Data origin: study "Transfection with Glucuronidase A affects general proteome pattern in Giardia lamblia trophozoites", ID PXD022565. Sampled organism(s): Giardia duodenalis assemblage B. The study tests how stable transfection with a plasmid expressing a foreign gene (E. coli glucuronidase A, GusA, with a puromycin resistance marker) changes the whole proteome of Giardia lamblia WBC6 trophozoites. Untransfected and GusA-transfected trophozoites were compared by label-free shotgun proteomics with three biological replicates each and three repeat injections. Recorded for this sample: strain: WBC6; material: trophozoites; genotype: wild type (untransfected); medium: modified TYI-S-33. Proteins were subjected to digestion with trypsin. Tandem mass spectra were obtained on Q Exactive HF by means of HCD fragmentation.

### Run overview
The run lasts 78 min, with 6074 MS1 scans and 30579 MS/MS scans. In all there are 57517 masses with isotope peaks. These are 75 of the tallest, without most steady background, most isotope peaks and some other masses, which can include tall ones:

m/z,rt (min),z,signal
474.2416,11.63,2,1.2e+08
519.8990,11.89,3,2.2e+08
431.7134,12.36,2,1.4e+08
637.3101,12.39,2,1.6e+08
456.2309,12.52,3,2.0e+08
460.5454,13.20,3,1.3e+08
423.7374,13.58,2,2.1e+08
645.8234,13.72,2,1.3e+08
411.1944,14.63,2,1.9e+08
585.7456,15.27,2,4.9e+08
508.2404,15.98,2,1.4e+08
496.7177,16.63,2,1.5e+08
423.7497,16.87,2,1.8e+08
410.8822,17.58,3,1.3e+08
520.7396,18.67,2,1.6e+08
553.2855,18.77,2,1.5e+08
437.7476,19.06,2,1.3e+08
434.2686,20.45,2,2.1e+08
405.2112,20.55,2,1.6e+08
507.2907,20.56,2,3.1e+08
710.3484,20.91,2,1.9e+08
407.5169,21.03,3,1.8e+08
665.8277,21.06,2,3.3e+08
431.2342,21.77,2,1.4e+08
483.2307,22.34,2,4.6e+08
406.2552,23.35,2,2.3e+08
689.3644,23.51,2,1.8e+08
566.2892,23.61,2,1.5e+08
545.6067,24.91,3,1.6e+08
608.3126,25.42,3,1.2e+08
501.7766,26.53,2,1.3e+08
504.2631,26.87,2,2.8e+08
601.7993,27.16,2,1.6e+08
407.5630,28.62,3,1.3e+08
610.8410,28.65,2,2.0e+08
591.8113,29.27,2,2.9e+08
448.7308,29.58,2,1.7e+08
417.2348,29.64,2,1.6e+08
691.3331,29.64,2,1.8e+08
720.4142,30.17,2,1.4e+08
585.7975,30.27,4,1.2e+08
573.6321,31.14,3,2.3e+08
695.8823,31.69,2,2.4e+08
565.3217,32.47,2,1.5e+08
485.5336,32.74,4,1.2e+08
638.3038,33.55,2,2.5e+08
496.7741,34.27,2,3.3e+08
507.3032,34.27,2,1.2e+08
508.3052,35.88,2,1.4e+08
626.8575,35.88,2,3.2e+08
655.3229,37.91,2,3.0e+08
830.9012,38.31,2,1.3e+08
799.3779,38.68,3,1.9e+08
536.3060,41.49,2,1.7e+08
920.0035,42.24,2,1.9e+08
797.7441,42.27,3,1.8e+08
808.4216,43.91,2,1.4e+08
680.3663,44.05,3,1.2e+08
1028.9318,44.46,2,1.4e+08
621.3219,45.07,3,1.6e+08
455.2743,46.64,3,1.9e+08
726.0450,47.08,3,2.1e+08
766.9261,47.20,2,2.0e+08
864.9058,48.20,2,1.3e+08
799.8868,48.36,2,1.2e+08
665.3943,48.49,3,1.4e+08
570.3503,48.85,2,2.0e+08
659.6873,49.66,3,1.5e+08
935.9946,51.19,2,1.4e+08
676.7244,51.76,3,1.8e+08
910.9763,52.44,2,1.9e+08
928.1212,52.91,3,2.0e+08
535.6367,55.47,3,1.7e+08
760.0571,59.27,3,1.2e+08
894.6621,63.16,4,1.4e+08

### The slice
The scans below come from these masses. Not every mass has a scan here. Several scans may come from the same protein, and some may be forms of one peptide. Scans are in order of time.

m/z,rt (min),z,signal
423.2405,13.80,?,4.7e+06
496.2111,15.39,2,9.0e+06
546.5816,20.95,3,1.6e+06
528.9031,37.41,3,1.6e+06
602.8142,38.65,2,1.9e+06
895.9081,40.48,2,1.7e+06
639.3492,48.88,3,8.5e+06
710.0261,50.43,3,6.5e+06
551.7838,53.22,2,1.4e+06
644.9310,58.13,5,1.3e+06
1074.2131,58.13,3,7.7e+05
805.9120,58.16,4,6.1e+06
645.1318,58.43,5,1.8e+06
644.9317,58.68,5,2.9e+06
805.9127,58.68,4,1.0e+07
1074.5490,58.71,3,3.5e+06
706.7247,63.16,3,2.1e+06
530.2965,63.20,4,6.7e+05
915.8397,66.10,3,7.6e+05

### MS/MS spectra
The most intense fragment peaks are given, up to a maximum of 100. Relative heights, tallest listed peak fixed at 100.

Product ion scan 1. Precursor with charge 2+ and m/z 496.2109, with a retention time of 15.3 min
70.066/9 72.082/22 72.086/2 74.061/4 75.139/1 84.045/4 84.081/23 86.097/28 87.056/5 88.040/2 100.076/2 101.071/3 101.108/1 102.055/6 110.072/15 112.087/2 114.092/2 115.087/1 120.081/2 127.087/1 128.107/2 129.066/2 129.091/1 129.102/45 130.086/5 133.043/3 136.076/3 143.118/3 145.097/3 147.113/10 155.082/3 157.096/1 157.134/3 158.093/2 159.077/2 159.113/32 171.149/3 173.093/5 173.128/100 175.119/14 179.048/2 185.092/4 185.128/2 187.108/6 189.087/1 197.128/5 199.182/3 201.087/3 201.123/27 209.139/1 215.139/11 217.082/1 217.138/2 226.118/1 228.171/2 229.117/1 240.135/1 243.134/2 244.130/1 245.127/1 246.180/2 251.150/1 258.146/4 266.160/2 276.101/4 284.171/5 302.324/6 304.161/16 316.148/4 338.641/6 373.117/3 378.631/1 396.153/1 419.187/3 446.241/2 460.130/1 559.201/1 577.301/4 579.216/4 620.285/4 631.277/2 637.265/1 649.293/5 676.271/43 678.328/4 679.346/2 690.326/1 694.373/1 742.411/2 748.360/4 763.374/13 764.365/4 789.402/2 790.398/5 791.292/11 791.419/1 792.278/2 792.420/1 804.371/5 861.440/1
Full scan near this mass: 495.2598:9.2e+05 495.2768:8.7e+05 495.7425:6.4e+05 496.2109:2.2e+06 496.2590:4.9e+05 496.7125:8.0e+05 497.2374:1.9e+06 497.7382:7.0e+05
Ion assignments:
- 175.119: y1
- 304.161: y2
- 419.187: y3
- 579.216: y4
- 676.271: y5
- 338.641: y5^2
- 791.292: y6
- 396.153: y6^2
- 201.123: b2
- 316.148: b3
- 158.093: y1-NH3
- 173.128: a2
- 229.117: internal-ID
- 373.117: internal-DPC(+57.02)
- 70.066: imm(P)
- 84.045: imm(E-H2O)
- 86.097: imm(L/I)
- 88.040: imm(D)
- 102.055: imm(E)
- 112.087: imm(R-NH3)
- 133.043: imm(C(cam))
Peptide call: SIDPC(+57.02)DER
Reliability: 99%

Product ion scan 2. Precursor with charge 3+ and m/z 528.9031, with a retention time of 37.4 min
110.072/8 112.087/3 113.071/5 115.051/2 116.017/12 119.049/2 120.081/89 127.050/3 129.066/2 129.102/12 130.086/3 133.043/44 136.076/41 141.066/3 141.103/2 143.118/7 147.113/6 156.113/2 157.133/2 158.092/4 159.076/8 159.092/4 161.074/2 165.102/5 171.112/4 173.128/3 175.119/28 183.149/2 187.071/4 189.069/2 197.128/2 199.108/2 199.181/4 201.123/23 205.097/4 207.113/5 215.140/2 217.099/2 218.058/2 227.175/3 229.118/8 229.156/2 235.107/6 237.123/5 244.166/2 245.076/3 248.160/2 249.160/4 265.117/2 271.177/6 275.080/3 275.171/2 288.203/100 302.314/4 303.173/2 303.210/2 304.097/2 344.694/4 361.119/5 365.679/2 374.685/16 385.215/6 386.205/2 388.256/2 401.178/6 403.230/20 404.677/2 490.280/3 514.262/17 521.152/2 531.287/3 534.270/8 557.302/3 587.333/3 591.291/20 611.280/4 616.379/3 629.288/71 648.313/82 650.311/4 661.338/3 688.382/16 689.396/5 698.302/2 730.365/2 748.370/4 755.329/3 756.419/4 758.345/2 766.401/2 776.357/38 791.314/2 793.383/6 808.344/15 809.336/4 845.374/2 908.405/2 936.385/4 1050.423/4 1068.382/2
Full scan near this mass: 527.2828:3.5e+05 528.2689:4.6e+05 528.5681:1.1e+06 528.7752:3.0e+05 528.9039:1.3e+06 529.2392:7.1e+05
Ion assignments: none
Peptide call: unknown

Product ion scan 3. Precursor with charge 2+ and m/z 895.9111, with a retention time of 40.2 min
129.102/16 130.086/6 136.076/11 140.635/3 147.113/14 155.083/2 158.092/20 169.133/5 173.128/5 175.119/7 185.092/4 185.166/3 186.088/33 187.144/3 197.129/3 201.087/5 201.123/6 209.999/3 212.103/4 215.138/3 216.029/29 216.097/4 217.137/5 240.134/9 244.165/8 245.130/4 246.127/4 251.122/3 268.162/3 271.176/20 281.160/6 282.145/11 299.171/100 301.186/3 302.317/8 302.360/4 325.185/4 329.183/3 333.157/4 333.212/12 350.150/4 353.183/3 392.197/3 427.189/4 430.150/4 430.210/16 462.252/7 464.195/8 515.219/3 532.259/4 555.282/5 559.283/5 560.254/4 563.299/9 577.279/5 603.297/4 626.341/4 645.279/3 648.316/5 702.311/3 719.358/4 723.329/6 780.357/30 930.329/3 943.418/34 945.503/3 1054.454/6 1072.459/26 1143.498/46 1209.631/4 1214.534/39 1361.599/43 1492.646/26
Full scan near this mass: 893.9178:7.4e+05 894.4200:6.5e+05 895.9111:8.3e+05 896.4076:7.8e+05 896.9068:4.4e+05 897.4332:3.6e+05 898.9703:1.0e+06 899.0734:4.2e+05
Ion assignments:
- 147.113: y1
- 333.212: y3
- 462.252: y4
- 563.299: y5
- 723.329: y6
- 780.357: y7
- 943.418: y8
- 1072.459: y9
- 1143.498: y10
- 1214.534: y11
- 1361.599: y12
- 1492.646: y13
- 186.088: b2
- 299.171: b3
- 430.210: b4
- 577.279: b5
- 648.316: b6
- 719.358: b7
- 129.102: y1-H2O
- 130.086: y1-NH3
- 1054.454: y9-H2O
- 281.160: b3-H2O
- 282.145: b3-NH3
- 560.254: b5-NH3
- 158.092: a2
- 271.176: a3
- 201.087: internal-AE
- 217.137: internal-LM-CO
- 245.130: internal-LM
- 350.150: internal-MFA
- 392.197: internal-LMF
- 136.076: imm(Y)
Peptide call: NALMFAAEYGC(+57.02)TESVK
Reliability: 99%

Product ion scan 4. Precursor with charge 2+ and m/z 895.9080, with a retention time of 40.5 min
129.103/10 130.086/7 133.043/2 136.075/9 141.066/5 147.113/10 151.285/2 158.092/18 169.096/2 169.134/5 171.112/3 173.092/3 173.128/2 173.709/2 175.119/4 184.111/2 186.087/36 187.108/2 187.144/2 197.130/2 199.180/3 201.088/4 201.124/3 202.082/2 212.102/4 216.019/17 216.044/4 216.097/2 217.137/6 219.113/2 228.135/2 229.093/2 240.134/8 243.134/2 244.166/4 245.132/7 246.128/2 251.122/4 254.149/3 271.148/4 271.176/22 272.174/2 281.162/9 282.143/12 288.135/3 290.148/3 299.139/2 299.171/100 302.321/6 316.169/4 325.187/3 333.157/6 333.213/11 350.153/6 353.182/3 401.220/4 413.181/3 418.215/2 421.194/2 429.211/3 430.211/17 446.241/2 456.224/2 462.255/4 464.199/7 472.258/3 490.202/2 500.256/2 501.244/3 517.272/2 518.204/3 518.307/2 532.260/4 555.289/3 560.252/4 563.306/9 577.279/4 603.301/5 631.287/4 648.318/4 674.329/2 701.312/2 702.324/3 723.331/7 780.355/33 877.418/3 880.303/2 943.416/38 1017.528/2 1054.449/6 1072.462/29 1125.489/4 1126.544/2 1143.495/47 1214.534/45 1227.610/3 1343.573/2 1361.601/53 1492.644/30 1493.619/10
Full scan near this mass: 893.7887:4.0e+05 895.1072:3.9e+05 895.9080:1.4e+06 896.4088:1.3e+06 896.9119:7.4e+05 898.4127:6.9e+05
The same precursor as scan 3 and at about the same time. Recurring here: scan 3's y6, y7, y8, y9, y10, y11, y12 and y13.
Ion assignments:
- 147.113: y1
- 333.213: y3
- 462.255: y4
- 563.306: y5
- 723.331: y6
- 780.355: y7
- 943.416: y8
- 1072.462: y9
- 1143.495: y10
- 1214.534: y11
- 1361.601: y12
- 1492.644: y13
- 186.087: b2
- 299.171: b3
- 430.211: b4
- 577.279: b5
- 648.318: b6
- 129.103: y1-H2O
- 130.086: y1-NH3
- 1054.449: y9-H2O
- 1125.489: y10-H2O
- 281.162: b3-H2O
- 282.143: b3-NH3
- 413.181: b4-NH3
- 560.252: b5-NH3
- 631.287: b6-NH3
- 702.324: b7-NH3
- 158.092: a2
- 271.176: a3
- 169.096: internal-SV-H2O
- 173.092: internal-AE-CO
- 187.108: internal-SV
- 201.088: internal-AE
- 217.137: internal-LM-CO
- 219.113: internal-FA
- 245.132: internal-LM
- 290.148: internal-FAA
- 316.169: internal-ALM
- 350.153: internal-MFA
- 133.043: imm(C(cam))
- 136.075: imm(Y)
Peptide call: NALMFAAEYGC(+57.02)TESVK
Reliability: 99%

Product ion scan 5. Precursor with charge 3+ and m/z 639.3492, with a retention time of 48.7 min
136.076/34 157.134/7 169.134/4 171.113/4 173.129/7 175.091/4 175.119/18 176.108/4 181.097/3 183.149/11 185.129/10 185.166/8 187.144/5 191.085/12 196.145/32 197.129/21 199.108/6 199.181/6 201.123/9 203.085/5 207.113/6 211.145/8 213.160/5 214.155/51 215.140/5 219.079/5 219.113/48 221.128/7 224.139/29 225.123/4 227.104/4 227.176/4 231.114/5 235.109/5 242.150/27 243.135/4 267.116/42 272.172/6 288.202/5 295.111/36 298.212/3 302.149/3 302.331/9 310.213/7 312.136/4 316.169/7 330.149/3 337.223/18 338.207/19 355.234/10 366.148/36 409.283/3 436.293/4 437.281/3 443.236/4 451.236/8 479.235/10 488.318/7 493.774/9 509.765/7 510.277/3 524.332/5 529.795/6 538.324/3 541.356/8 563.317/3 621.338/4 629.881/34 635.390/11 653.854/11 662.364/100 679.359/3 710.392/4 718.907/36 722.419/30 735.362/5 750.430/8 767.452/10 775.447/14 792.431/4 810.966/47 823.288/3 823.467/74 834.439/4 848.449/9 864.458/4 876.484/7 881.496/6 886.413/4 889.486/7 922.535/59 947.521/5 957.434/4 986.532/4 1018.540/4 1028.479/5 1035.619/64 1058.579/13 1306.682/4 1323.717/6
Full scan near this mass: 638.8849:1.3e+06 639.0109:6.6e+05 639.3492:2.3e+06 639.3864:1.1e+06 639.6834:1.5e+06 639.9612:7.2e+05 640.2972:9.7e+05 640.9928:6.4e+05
Ion assignments:
- 175.119: y1
- 272.172: y2
- 541.356: y4
- 767.452: y6
- 881.496: y7
- 563.317: y9^2
- 1323.717: y11
- 662.364: y11^2
- 718.907: y12^2
- 775.447: y13^2
- 810.966: y14^2
- 876.484: y15^2
- 295.111: b2
- 366.148: b3
- 479.235: b4
- 524.332: y4-NH3
- 750.430: y6-NH3
- 1306.682: y11-NH3
- 653.854: y11-NH3^2
- 710.392: y12-NH3^2
- 267.116: a2
- 451.236: a4
- 298.212: internal-AII
- 312.136: internal-PTM-H2O
- 316.169: internal-MAI
- 330.149: internal-PTM
- 136.076: imm(Y)
Peptide call: YMAIIPTMLNPEIRPR as its M+1 isotope
Reliability: 90%
Probable co-eluting peptide: QIIVTSFSLLR/2 at m/z 638.88, with b2 242.150, y2 288.202, b3 355.234, y4 488.318, y5 635.390, y6 722.419, y7 823.467, y8 922.535, y9 1035.619

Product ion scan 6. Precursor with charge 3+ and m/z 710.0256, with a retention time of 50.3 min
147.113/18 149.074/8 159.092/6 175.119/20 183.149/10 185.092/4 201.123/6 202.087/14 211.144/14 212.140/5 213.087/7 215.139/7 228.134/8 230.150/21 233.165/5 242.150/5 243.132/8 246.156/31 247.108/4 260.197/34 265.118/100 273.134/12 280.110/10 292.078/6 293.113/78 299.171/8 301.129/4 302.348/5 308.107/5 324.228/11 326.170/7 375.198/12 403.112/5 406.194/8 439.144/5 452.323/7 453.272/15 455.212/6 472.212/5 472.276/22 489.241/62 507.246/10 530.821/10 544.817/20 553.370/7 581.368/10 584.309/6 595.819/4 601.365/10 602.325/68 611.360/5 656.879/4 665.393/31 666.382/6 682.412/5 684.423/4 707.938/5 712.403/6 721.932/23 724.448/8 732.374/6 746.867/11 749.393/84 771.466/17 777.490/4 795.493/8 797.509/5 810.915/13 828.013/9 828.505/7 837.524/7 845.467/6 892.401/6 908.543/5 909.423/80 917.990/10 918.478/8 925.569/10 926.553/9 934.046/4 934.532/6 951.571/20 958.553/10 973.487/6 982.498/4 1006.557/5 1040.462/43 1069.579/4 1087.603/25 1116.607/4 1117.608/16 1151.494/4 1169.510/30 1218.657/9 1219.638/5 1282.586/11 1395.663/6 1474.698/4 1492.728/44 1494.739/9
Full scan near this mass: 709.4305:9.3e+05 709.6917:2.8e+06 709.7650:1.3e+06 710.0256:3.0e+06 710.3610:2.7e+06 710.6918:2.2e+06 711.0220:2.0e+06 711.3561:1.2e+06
Ion assignments:
- 175.119: y1
- 246.156: y2
- 375.198: y3
- 489.241: y4
- 602.325: y5
- 749.393: y6
- 909.423: y7
- 455.212: y7^2
- 1040.462: y8
- 1169.510: y9
- 1282.586: y10
- 1395.663: y11
- 1492.728: y12
- 746.867: y12^2
- 810.915: y13^2
- 917.990: y15^2
- 982.498: y16^2
- 293.113: b2
- 406.194: b3
- 507.246: b4
- 845.467: b7
- 958.553: b8
- 1087.603: b9
- 472.212: y4-NH3
- 584.309: y5-H2O
- 732.374: y6-NH3
- 892.401: y7-NH3
- 1151.494: y9-H2O
- 973.487: y16-H2O^2
- 1069.579: b9-H2O
- 265.118: a2
- 183.149: internal-PL-CO
- 211.144: internal-PL
- 212.140: internal-TK-H2O
- 215.139: internal-LT
- 228.134: internal-LN
- 230.150: internal-TK
- 243.132: internal-EL
- 280.110: internal-C(+57.02)F-CO
- 292.078: internal-MC(+57.02)
- 308.107: internal-C(+57.02)F
- 324.228: internal-PLL
- 439.144: internal-MC(+57.02)F
- 452.323: internal-KPLL
- 453.272: internal-PLLE
- 472.276: internal-ELTK
Peptide call: YELTKPLLEMC(+57.02)FLNEAR as its M+1 isotope
Reliability: 99%
Source protein: Mitogen-activated protein kinase (QR46_1372, A0A132NX52)

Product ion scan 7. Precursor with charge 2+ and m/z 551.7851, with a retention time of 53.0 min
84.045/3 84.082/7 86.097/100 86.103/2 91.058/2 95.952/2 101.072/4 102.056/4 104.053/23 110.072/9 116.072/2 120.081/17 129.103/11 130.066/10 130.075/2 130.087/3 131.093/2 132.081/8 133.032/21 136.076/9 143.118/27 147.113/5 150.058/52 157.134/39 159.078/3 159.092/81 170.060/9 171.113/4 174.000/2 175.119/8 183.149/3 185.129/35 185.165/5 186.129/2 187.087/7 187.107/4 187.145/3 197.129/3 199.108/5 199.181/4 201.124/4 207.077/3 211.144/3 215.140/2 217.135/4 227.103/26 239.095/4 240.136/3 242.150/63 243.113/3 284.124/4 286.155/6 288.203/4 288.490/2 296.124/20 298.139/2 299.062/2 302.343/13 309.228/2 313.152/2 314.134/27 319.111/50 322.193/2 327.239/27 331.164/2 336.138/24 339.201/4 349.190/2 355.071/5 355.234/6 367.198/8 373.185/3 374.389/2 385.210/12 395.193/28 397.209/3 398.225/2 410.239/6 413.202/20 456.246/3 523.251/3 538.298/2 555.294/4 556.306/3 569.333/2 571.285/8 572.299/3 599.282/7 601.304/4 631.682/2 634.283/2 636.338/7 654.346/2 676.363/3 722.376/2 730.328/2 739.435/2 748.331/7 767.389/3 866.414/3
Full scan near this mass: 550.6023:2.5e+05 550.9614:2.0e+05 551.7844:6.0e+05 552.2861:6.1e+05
Ion assignments:
- 150.058: y1
- 336.138: y2
- 748.331: y6
- 185.129: b2
- 242.150: b3
- 355.234: b4
- 730.328: y6-H2O
- 157.134: a2
- 327.239: a4
- 143.118: internal-LG-CO
- 171.113: internal-LG
- 183.149: internal-IP-CO
- 187.107: internal-SV
- 199.108: internal-PE-CO
- 211.144: internal-IP
- 227.103: internal-PE
- 286.155: internal-VW
- 296.124: internal-PES-H2O
- 314.134: internal-PES
- 373.185: internal-SVW
- 397.209: internal-GIPE
- 413.202: internal-PESV
- 599.282: internal-PESVW
- 84.045: imm(E-H2O)
- 86.097: imm(L/I)
- 102.056: imm(E)
- 104.053: imm(M)
- 159.092: imm(W)
Peptide call: ALGIPESVWM
Reliability: 45%
Competing matches: anything else, probability 55%
Source protein: Mitogen-activated protein kinase (QR46_1372, A0A132NX52), if the peptide is right

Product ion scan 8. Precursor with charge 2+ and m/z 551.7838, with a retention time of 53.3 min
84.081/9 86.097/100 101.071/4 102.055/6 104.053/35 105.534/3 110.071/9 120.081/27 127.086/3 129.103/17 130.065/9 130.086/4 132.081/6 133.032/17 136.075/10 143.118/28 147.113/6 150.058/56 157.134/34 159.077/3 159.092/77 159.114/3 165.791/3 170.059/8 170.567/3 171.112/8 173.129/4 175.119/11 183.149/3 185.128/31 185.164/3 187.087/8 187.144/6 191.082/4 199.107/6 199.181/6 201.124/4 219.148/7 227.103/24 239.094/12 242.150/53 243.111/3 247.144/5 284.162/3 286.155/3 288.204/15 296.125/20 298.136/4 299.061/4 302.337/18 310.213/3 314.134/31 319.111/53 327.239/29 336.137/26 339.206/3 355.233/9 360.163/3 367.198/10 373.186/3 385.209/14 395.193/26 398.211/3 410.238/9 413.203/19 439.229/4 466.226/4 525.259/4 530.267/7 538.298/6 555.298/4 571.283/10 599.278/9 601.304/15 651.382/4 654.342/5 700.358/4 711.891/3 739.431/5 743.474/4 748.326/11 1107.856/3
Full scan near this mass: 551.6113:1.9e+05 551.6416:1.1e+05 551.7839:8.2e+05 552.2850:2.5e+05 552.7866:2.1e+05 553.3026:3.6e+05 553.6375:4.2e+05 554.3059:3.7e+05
Ion assignments:
- 150.058: y1
- 336.137: y2
- 748.326: y6
- 185.128: b2
- 242.150: b3
- 355.233: b4
- 157.134: a2
- 327.239: a4
- 296.125: internal-PES-H2O
- 314.134: internal-PES
- 373.186: internal-SVW
- 413.203: internal-PESV
- 599.278: internal-PESVW
- 86.097: imm(L/I)
- 102.055: imm(E)
- 104.053: imm(M)
- 159.092: imm(W)
Peptide call: ALGIPESVWM
Reliability: 60%
Competing matches: anything else, probability 40%
Source protein: Mitogen-activated protein kinase (QR46_1372, A0A132NX52), if the peptide is right

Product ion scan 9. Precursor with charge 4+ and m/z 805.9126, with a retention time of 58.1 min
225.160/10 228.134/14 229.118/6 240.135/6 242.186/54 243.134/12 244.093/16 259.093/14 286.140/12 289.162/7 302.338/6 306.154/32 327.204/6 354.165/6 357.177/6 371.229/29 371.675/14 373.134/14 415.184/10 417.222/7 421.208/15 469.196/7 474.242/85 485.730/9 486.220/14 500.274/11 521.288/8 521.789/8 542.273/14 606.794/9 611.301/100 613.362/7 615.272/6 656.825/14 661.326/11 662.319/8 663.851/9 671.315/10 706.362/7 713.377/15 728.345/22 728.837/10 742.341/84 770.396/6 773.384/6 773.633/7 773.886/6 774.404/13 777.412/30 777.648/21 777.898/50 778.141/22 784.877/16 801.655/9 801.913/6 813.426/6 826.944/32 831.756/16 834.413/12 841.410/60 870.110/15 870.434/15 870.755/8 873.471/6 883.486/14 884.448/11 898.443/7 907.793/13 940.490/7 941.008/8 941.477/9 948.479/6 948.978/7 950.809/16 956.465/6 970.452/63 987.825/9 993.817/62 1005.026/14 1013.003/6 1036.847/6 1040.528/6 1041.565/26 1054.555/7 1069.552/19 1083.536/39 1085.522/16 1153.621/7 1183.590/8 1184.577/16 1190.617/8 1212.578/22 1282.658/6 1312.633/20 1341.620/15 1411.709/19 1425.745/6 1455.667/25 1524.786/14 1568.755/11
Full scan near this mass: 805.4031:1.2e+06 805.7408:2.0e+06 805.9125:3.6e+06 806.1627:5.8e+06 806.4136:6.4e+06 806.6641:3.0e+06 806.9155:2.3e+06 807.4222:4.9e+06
Ion assignments:
- 289.162: y2
- 417.222: y3
- 474.242: y4
- 611.301: y5
- 306.154: y5^2
- 742.341: y6
- 371.675: y6^2
- 841.410: y7
- 421.208: y7^2
- 970.452: y8
- 485.730: y8^2
- 1083.536: y9
- 542.273: y9^2
- 1212.578: y10
- 606.794: y10^2
- 1341.620: y11
- 671.315: y11^2
- 1455.667: y12
- 1568.755: y13
- 784.877: y13^2
- 834.413: y14^2
- 898.443: y15^2
- 831.756: y21^3
- 907.793: y23^3
- 950.809: y24^3
- 993.817: y25^3
- 242.186: b2
- 371.229: b3
- 500.274: b4
- 613.362: b5
- 663.851: b11^2
- 713.377: b12^2
- 777.412: b13^2
- 826.944: b14^2
- 883.486: b15^2
- 1005.026: b17^2
- 1069.552: b18^2
- 1190.617: b20^2
- 225.160: b2-NH3
- 801.655: p-NH3^4
- 228.134: internal-VQ
- 229.118: internal-LD
- 243.134: internal-EL
- 244.093: internal-NE
- 259.093: internal-EE
- 327.204: internal-VQV
- 357.177: internal-EVQ
- 373.134: internal-NEE
- 486.220: internal-EEVQ
- 801.913: p-NH3^4 isotope
Peptide call: LKEELDALREEVQVLNEELEVMHGQNR
Reliability: 99%

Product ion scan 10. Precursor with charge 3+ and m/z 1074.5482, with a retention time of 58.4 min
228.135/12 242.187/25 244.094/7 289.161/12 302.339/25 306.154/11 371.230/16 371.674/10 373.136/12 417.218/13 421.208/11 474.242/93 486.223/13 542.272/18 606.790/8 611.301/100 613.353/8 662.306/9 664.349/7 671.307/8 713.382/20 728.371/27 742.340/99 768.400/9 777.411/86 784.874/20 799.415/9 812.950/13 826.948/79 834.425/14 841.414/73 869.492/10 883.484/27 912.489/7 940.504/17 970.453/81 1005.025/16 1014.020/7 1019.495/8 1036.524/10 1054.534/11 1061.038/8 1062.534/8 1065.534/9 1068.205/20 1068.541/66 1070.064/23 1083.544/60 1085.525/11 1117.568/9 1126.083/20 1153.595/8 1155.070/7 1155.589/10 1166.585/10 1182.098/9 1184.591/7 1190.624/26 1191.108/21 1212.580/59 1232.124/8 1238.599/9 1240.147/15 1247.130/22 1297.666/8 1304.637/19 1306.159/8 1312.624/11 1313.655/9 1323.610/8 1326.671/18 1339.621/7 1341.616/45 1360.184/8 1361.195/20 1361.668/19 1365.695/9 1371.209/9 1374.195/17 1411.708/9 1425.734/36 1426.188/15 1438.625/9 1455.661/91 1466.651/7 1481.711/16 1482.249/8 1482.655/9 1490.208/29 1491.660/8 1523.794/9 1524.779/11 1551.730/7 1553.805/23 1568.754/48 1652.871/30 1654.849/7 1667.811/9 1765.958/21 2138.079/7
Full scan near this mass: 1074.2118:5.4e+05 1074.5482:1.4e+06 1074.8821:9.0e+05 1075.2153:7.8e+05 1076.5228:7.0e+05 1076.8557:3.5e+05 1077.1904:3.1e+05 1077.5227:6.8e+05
Ion assignments:
- 289.161: y2
- 417.218: y3
- 474.242: y4
- 611.301: y5
- 306.154: y5^2
- 742.340: y6
- 371.674: y6^2
- 841.414: y7
- 421.208: y7^2
- 970.453: y8
- 1083.544: y9
- 542.272: y9^2
- 1212.580: y10
- 606.790: y10^2
- 1341.616: y11
- 671.307: y11^2
- 1455.661: y12
- 1568.754: y13
- 784.874: y13^2
- 1667.811: y14
- 834.425: y14^2
- 1155.070: y19^2
- 1247.130: y21^2
- 1304.637: y22^2
- 1361.195: y23^2
- 1490.208: y25^2
- 242.187: b2
- 371.230: b3
- 613.353: b5
- 728.371: b6
- 799.415: b7
- 912.489: b8
- 1326.671: b11
- 1425.734: b12
- 713.382: b12^2
- 1553.805: b13
- 777.411: b13^2
- 1652.871: b14
- 826.948: b14^2
- 1765.958: b15
- 883.484: b15^2
- 940.504: b16^2
- 1005.025: b17^2
- 2138.079: b18
- 1126.083: b19^2
- 1190.624: b20^2
- 1240.147: b21^2
- 1374.195: b23^2
- 1065.534: y9-H2O
- 1323.610: y11-H2O
- 662.306: y11-H2O^2
- 1438.625: y12-NH3
- 1551.730: y13-NH3
- 1238.599: y21-NH3^2
- 1481.711: y25-NH3^2
- 768.400: b13-H2O^2
- 1061.038: b18-NH3^2
- 1117.568: b19-NH3^2
- 1182.098: b20-NH3^2
- 1365.695: b23-NH3^2
- 1068.205: p-H2O^3
- 1068.541: p-NH3^3
- 228.135: internal-VQ
- 244.094: internal-NE
- 373.136: internal-NEE
Peptide call: LKEELDALREEVQVLNEELEVMHGQNR as its M+1 isotope
Reliability: 99%

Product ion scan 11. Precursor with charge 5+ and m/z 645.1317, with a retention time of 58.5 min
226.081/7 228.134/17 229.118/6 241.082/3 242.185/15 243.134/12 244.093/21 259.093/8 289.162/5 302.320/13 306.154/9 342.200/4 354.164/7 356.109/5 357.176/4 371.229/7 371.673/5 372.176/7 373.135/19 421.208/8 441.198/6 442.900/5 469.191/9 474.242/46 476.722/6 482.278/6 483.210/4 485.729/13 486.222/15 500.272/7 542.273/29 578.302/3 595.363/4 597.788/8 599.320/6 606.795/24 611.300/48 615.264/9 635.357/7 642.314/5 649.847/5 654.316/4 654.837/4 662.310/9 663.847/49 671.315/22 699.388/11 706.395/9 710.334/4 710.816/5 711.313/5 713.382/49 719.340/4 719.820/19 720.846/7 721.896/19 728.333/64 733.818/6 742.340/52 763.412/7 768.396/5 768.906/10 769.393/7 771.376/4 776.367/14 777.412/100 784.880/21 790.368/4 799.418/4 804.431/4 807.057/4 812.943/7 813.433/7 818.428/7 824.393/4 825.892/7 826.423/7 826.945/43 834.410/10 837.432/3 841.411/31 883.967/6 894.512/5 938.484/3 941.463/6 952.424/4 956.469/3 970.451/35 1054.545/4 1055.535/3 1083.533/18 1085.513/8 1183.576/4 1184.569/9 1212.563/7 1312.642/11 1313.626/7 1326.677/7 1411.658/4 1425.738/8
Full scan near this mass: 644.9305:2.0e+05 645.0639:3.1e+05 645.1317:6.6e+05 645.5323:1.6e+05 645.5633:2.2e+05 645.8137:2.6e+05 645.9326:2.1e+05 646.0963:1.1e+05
Ion assignments:
- 289.162: y2
- 474.242: y4
- 611.300: y5
- 306.154: y5^2
- 742.340: y6
- 371.673: y6^2
- 841.411: y7
- 421.208: y7^2
- 970.451: y8
- 485.729: y8^2
- 1083.533: y9
- 542.273: y9^2
- 1212.563: y10
- 606.795: y10^2
- 671.315: y11^2
- 728.333: y12^2
- 784.880: y13^2
- 834.410: y14^2
- 242.185: b2
- 371.229: b3
- 500.272: b4
- 799.418: b7
- 599.320: b10^2
- 1326.677: b11
- 663.847: b11^2
- 442.900: b11^3
- 713.382: b12^2
- 777.412: b13^2
- 826.945: b14^2
- 476.722: y8-H2O^2
- 597.788: y10-H2O^2
- 662.310: y11-H2O^2
- 719.820: y12-NH3^2
- 776.367: y13-NH3^2
- 825.892: y14-NH3^2
- 654.837: b11-H2O^2
- 768.396: b13-H2O^2
- 768.906: b13-NH3^2
- 818.428: b14-NH3^2
- 226.081: internal-NE-H2O
- 228.134: internal-VQ
- 229.118: internal-LD
- 241.082: internal-EE-H2O
- 243.134: internal-EL
- 244.093: internal-NE
- 259.093: internal-EE
- 342.200: internal-LEV
- 354.164: internal-EEL-H2O
- 357.176: internal-EVQ
- 372.176: internal-EEL
- 373.135: internal-NEE
- 486.222: internal-EEVQ
Peptide call: LKEELDALREEVQVLNEELEVMHGQNR as its M+1 isotope
Reliability: 99%

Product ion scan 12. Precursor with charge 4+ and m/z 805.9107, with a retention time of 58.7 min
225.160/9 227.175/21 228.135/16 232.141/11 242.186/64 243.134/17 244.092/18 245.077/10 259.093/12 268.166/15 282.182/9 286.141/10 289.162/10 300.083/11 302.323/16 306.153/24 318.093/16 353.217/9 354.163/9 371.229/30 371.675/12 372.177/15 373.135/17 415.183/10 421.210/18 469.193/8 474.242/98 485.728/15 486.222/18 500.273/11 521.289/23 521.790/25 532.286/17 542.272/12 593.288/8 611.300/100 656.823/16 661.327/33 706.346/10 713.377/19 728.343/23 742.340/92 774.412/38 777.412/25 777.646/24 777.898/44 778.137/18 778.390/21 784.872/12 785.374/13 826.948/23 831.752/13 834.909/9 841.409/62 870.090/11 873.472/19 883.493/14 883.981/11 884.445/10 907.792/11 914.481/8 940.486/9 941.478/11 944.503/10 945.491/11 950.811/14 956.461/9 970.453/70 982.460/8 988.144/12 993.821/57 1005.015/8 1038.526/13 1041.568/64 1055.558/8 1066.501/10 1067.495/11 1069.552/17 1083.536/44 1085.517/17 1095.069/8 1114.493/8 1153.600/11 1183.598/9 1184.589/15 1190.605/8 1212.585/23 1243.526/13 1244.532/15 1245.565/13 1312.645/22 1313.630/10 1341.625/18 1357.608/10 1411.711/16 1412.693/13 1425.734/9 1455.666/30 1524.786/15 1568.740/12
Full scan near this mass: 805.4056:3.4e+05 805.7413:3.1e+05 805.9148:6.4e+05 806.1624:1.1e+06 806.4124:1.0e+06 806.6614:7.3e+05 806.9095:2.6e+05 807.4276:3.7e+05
The same precursor as scan 9. The peaks in common include scan 9's y11, y12, y13, y13^2, y21^3, y23^3, y24^3 and y25^3.
Ion assignments:
- 289.162: y2
- 474.242: y4
- 611.300: y5
- 306.153: y5^2
- 742.340: y6
- 371.675: y6^2
- 841.409: y7
- 421.210: y7^2
- 970.453: y8
- 485.728: y8^2
- 1083.536: y9
- 542.272: y9^2
- 1212.585: y10
- 1341.625: y11
- 1455.666: y12
- 728.343: y12^2
- 1568.740: y13
- 784.872: y13^2
- 831.752: y21^3
- 870.090: y22^3
- 907.792: y23^3
- 950.811: y24^3
- 993.821: y25^3
- 777.646: y26^4
- 242.186: b2
- 371.229: b3
- 500.273: b4
- 713.377: b12^2
- 777.412: b13^2
- 826.948: b14^2
- 883.493: b15^2
- 1069.552: b18^2
- 1190.605: b20^2
- 1066.501: y9-NH3
- 225.160: b2-NH3
- 353.217: b3-H2O
- 228.135: internal-VQ
- 243.134: internal-EL
- 244.092: internal-NE
- 259.093: internal-EE
- 354.163: internal-EEL-H2O
- 372.177: internal-EEL
- 373.135: internal-NEE
- 486.222: internal-EEVQ
- 777.898: y26^4 isotope
- 785.374: y13^2 isotope
- 1067.495: y9-NH3 isotope
Peptide call: LKEELDALREEVQVLNEELEVMHGQNR
Reliability: 99%

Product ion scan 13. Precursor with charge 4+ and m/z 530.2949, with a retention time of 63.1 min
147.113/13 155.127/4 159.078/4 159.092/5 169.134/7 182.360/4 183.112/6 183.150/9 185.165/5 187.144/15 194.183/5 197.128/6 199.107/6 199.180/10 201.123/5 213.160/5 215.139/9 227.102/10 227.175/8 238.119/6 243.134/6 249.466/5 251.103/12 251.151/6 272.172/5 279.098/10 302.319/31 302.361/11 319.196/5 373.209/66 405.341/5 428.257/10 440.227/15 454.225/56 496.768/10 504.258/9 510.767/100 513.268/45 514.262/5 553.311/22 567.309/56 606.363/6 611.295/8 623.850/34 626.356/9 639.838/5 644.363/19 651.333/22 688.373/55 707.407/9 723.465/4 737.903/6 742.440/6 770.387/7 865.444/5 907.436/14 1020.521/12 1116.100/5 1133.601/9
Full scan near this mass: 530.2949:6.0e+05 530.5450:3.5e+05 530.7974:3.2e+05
Ion assignments:
- 147.113: y1
- 373.209: y3
- 644.363: y6
- 606.363: y11^2
- 279.098: b2
- 770.387: b6
- 907.436: b7
- 454.225: b7^2
- 1020.521: b8
- 510.767: b8^2
- 1133.601: b9
- 567.309: b9^2
- 623.850: b10^2
- 688.373: b11^2
- 737.903: b12^2
- 513.268: y5-H2O
- 626.356: y6-H2O
- 251.103: a2
- 159.078: internal-GT
- 185.165: internal-VL-CO
- 199.107: internal-TP
- 199.180: internal-LI-CO
- 213.160: internal-VL
- 215.139: internal-LE-CO
- 227.102: internal-PE
- 227.175: internal-LI
- 243.134: internal-LE
- 251.151: internal-IH
Peptide call: DYIHQLHLILEVLGTPEK
Reliability: 99%
Source protein: Mitogen-activated protein kinase (QR46_1372, A0A132NX52)

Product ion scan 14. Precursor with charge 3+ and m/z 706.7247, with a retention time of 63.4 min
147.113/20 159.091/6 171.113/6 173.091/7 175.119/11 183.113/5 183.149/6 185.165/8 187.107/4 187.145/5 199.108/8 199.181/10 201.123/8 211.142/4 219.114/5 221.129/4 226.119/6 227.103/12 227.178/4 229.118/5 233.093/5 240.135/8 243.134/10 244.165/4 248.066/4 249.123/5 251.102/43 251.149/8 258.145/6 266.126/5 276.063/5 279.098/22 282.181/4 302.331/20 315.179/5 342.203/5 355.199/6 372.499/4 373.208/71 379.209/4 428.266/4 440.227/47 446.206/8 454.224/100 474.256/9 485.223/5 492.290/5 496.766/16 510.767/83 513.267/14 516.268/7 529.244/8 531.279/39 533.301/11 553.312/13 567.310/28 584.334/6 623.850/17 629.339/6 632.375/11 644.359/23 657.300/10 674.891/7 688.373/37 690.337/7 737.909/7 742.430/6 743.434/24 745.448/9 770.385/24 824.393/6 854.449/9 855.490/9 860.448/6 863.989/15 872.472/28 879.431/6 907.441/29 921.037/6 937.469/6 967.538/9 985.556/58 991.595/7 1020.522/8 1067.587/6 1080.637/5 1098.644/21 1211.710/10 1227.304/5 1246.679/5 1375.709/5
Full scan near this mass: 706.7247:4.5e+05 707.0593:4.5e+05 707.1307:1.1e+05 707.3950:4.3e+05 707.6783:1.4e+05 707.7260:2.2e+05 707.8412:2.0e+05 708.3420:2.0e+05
Same neutral mass as scan 13, at another charge and at about the same time. Recurring here: scan 13's b8^2, b9^2, b10^2, b11^2, b12^2, y1, y3 and y6.
Ion assignments:
- 147.113: y1
- 373.208: y3
- 187.107: y3^2
- 474.256: y4
- 531.279: y5
- 644.359: y6
- 743.434: y7
- 872.472: y8
- 985.556: y9
- 1098.644: y10
- 1211.710: y11
- 674.891: y12^2
- 863.989: y15^2
- 279.098: b2
- 529.244: b4
- 657.300: b5
- 770.385: b6
- 907.441: b7
- 454.224: b7^2
- 1020.522: b8
- 510.767: b8^2
- 567.310: b9^2
- 1246.679: b10
- 623.850: b10^2
- 688.373: b11^2
- 737.909: b12^2
- 258.145: y2-H2O
- 355.199: y3-H2O
- 229.118: y4-NH3^2
- 513.267: y5-H2O
- 967.538: y9-H2O
- 1080.637: y10-H2O
- 855.490: y15-NH3^2
- 251.102: a2
- 171.113: internal-LG
- 199.108: internal-TP
- 227.103: internal-PE
- 243.134: internal-LE
- 251.149: internal-IH
- 266.126: internal-HQ
- 342.203: internal-LEV
- 379.209: internal-IHQ
- 492.290: internal-IHQL
- 516.268: internal-HQLH
Peptide call: DYIHQLHLILEVLGTPEK
Reliability: 99%
Source protein: Mitogen-activated protein kinase (QR46_1372, A0A132NX52)

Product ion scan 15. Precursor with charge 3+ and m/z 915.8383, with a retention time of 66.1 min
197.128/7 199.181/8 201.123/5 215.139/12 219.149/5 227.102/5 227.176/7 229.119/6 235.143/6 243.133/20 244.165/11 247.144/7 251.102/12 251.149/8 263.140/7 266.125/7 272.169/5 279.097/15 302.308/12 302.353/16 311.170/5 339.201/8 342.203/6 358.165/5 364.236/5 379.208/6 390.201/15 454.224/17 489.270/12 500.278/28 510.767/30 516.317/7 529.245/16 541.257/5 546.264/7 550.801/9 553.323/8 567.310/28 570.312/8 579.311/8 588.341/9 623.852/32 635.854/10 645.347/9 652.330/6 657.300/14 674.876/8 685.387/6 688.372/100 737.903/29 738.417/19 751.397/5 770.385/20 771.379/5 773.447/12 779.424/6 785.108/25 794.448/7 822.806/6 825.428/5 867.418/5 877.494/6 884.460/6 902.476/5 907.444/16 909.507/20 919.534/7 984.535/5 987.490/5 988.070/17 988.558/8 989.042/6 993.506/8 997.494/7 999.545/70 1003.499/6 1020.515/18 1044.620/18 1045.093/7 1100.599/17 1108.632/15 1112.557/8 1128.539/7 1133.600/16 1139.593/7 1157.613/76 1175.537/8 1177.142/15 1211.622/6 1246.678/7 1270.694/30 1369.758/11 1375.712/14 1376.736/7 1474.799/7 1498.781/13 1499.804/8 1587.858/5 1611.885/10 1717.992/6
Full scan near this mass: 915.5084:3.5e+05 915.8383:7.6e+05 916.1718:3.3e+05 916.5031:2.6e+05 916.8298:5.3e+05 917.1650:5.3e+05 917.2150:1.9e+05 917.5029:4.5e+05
Ion assignments:
- 516.317: y4
- 645.347: y5
- 773.447: y6
- 999.545: y8
- 500.278: y8^2
- 1100.599: y9
- 550.801: y9^2
- 1157.613: y10
- 579.311: y10^2
- 1270.694: y11
- 635.854: y11^2
- 1369.758: y12
- 685.387: y12^2
- 1498.781: y13
- 1611.885: y14
- 919.534: y16^2
- 988.070: y17^2
- 1044.620: y18^2
- 1108.632: y19^2
- 1177.142: y20^2
- 785.108: y20^3
- 822.806: y21^3
- 279.097: b2
- 529.245: b4
- 657.300: b5
- 770.385: b6
- 907.444: b7
- 454.224: b7^2
- 1020.515: b8
- 510.767: b8^2
- 1133.600: b9
- 567.310: b9^2
- 1246.678: b10
- 623.852: b10^2
- 1375.712: b11
- 688.372: b11^2
- 1474.799: b12
- 737.903: b12^2
- 794.448: b13^2
- 1139.593: y10-H2O
- 570.312: y10-H2O^2
- 1003.499: b8-NH3
- 251.102: a2
- 909.507: p-H2O^3
- 199.181: internal-LI-CO
- 201.123: internal-EV-CO
- 215.139: internal-LE-CO
- 227.102: internal-PE
- 227.176: internal-LI
- 229.119: internal-EV
- 243.133: internal-LE
- 251.149: internal-IH
- 266.125: internal-HQ
- 342.203: internal-LEV
- 364.236: internal-LHL
- 379.208: internal-IHQ
Peptide call: DYIHQLHLILEVLGTPEKELLDR as its M+1 isotope
Reliability: 99%
Source protein: Mitogen-activated protein kinase (QR46_1372, A0A132NX52)

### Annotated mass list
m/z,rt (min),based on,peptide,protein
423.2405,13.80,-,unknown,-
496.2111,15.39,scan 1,SIDPC(+57.02)DER,-
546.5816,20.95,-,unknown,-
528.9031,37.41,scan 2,unknown,-
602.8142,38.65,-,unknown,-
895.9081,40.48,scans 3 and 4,NALMFAAEYGC(+57.02)TESVK,-
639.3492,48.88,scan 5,YMAIIPTMLNPEIRPR as its M+1 isotope,-
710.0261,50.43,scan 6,YELTKPLLEMC(+57.02)FLNEAR as its M+1 isotope,Mitogen-activated protein kinase (A0A132NX52)
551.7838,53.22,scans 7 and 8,ALGIPESVWM (uncertain),"Mitogen-activated protein kinase (A0A132NX52), if the peptide is right"
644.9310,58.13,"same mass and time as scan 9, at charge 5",LKEELDALREEVQVLNEELEVMHGQNR,-
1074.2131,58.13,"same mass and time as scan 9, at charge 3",LKEELDALREEVQVLNEELEVMHGQNR,-
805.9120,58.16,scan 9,LKEELDALREEVQVLNEELEVMHGQNR,-
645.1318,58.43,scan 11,LKEELDALREEVQVLNEELEVMHGQNR as its M+1 isotope,-
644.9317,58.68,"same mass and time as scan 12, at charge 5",LKEELDALREEVQVLNEELEVMHGQNR,-
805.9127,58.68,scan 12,LKEELDALREEVQVLNEELEVMHGQNR,-
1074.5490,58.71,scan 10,LKEELDALREEVQVLNEELEVMHGQNR as its M+1 isotope,-
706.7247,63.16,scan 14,DYIHQLHLILEVLGTPEK,Mitogen-activated protein kinase (A0A132NX52)
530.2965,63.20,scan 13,DYIHQLHLILEVLGTPEK,Mitogen-activated protein kinase (A0A132NX52)
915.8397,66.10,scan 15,DYIHQLHLILEVLGTPEKELLDR as its M+1 isotope,Mitogen-activated protein kinase (A0A132NX52)

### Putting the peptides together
- Scans 6, 13, 14 and 15: 3 peptides of Mitogen-activated protein kinase (QR46_1372, A0A132NX52). These scans cover residues 272-294 and 377-393 of its 419 residues. Scans 7 and 8 may belong here too.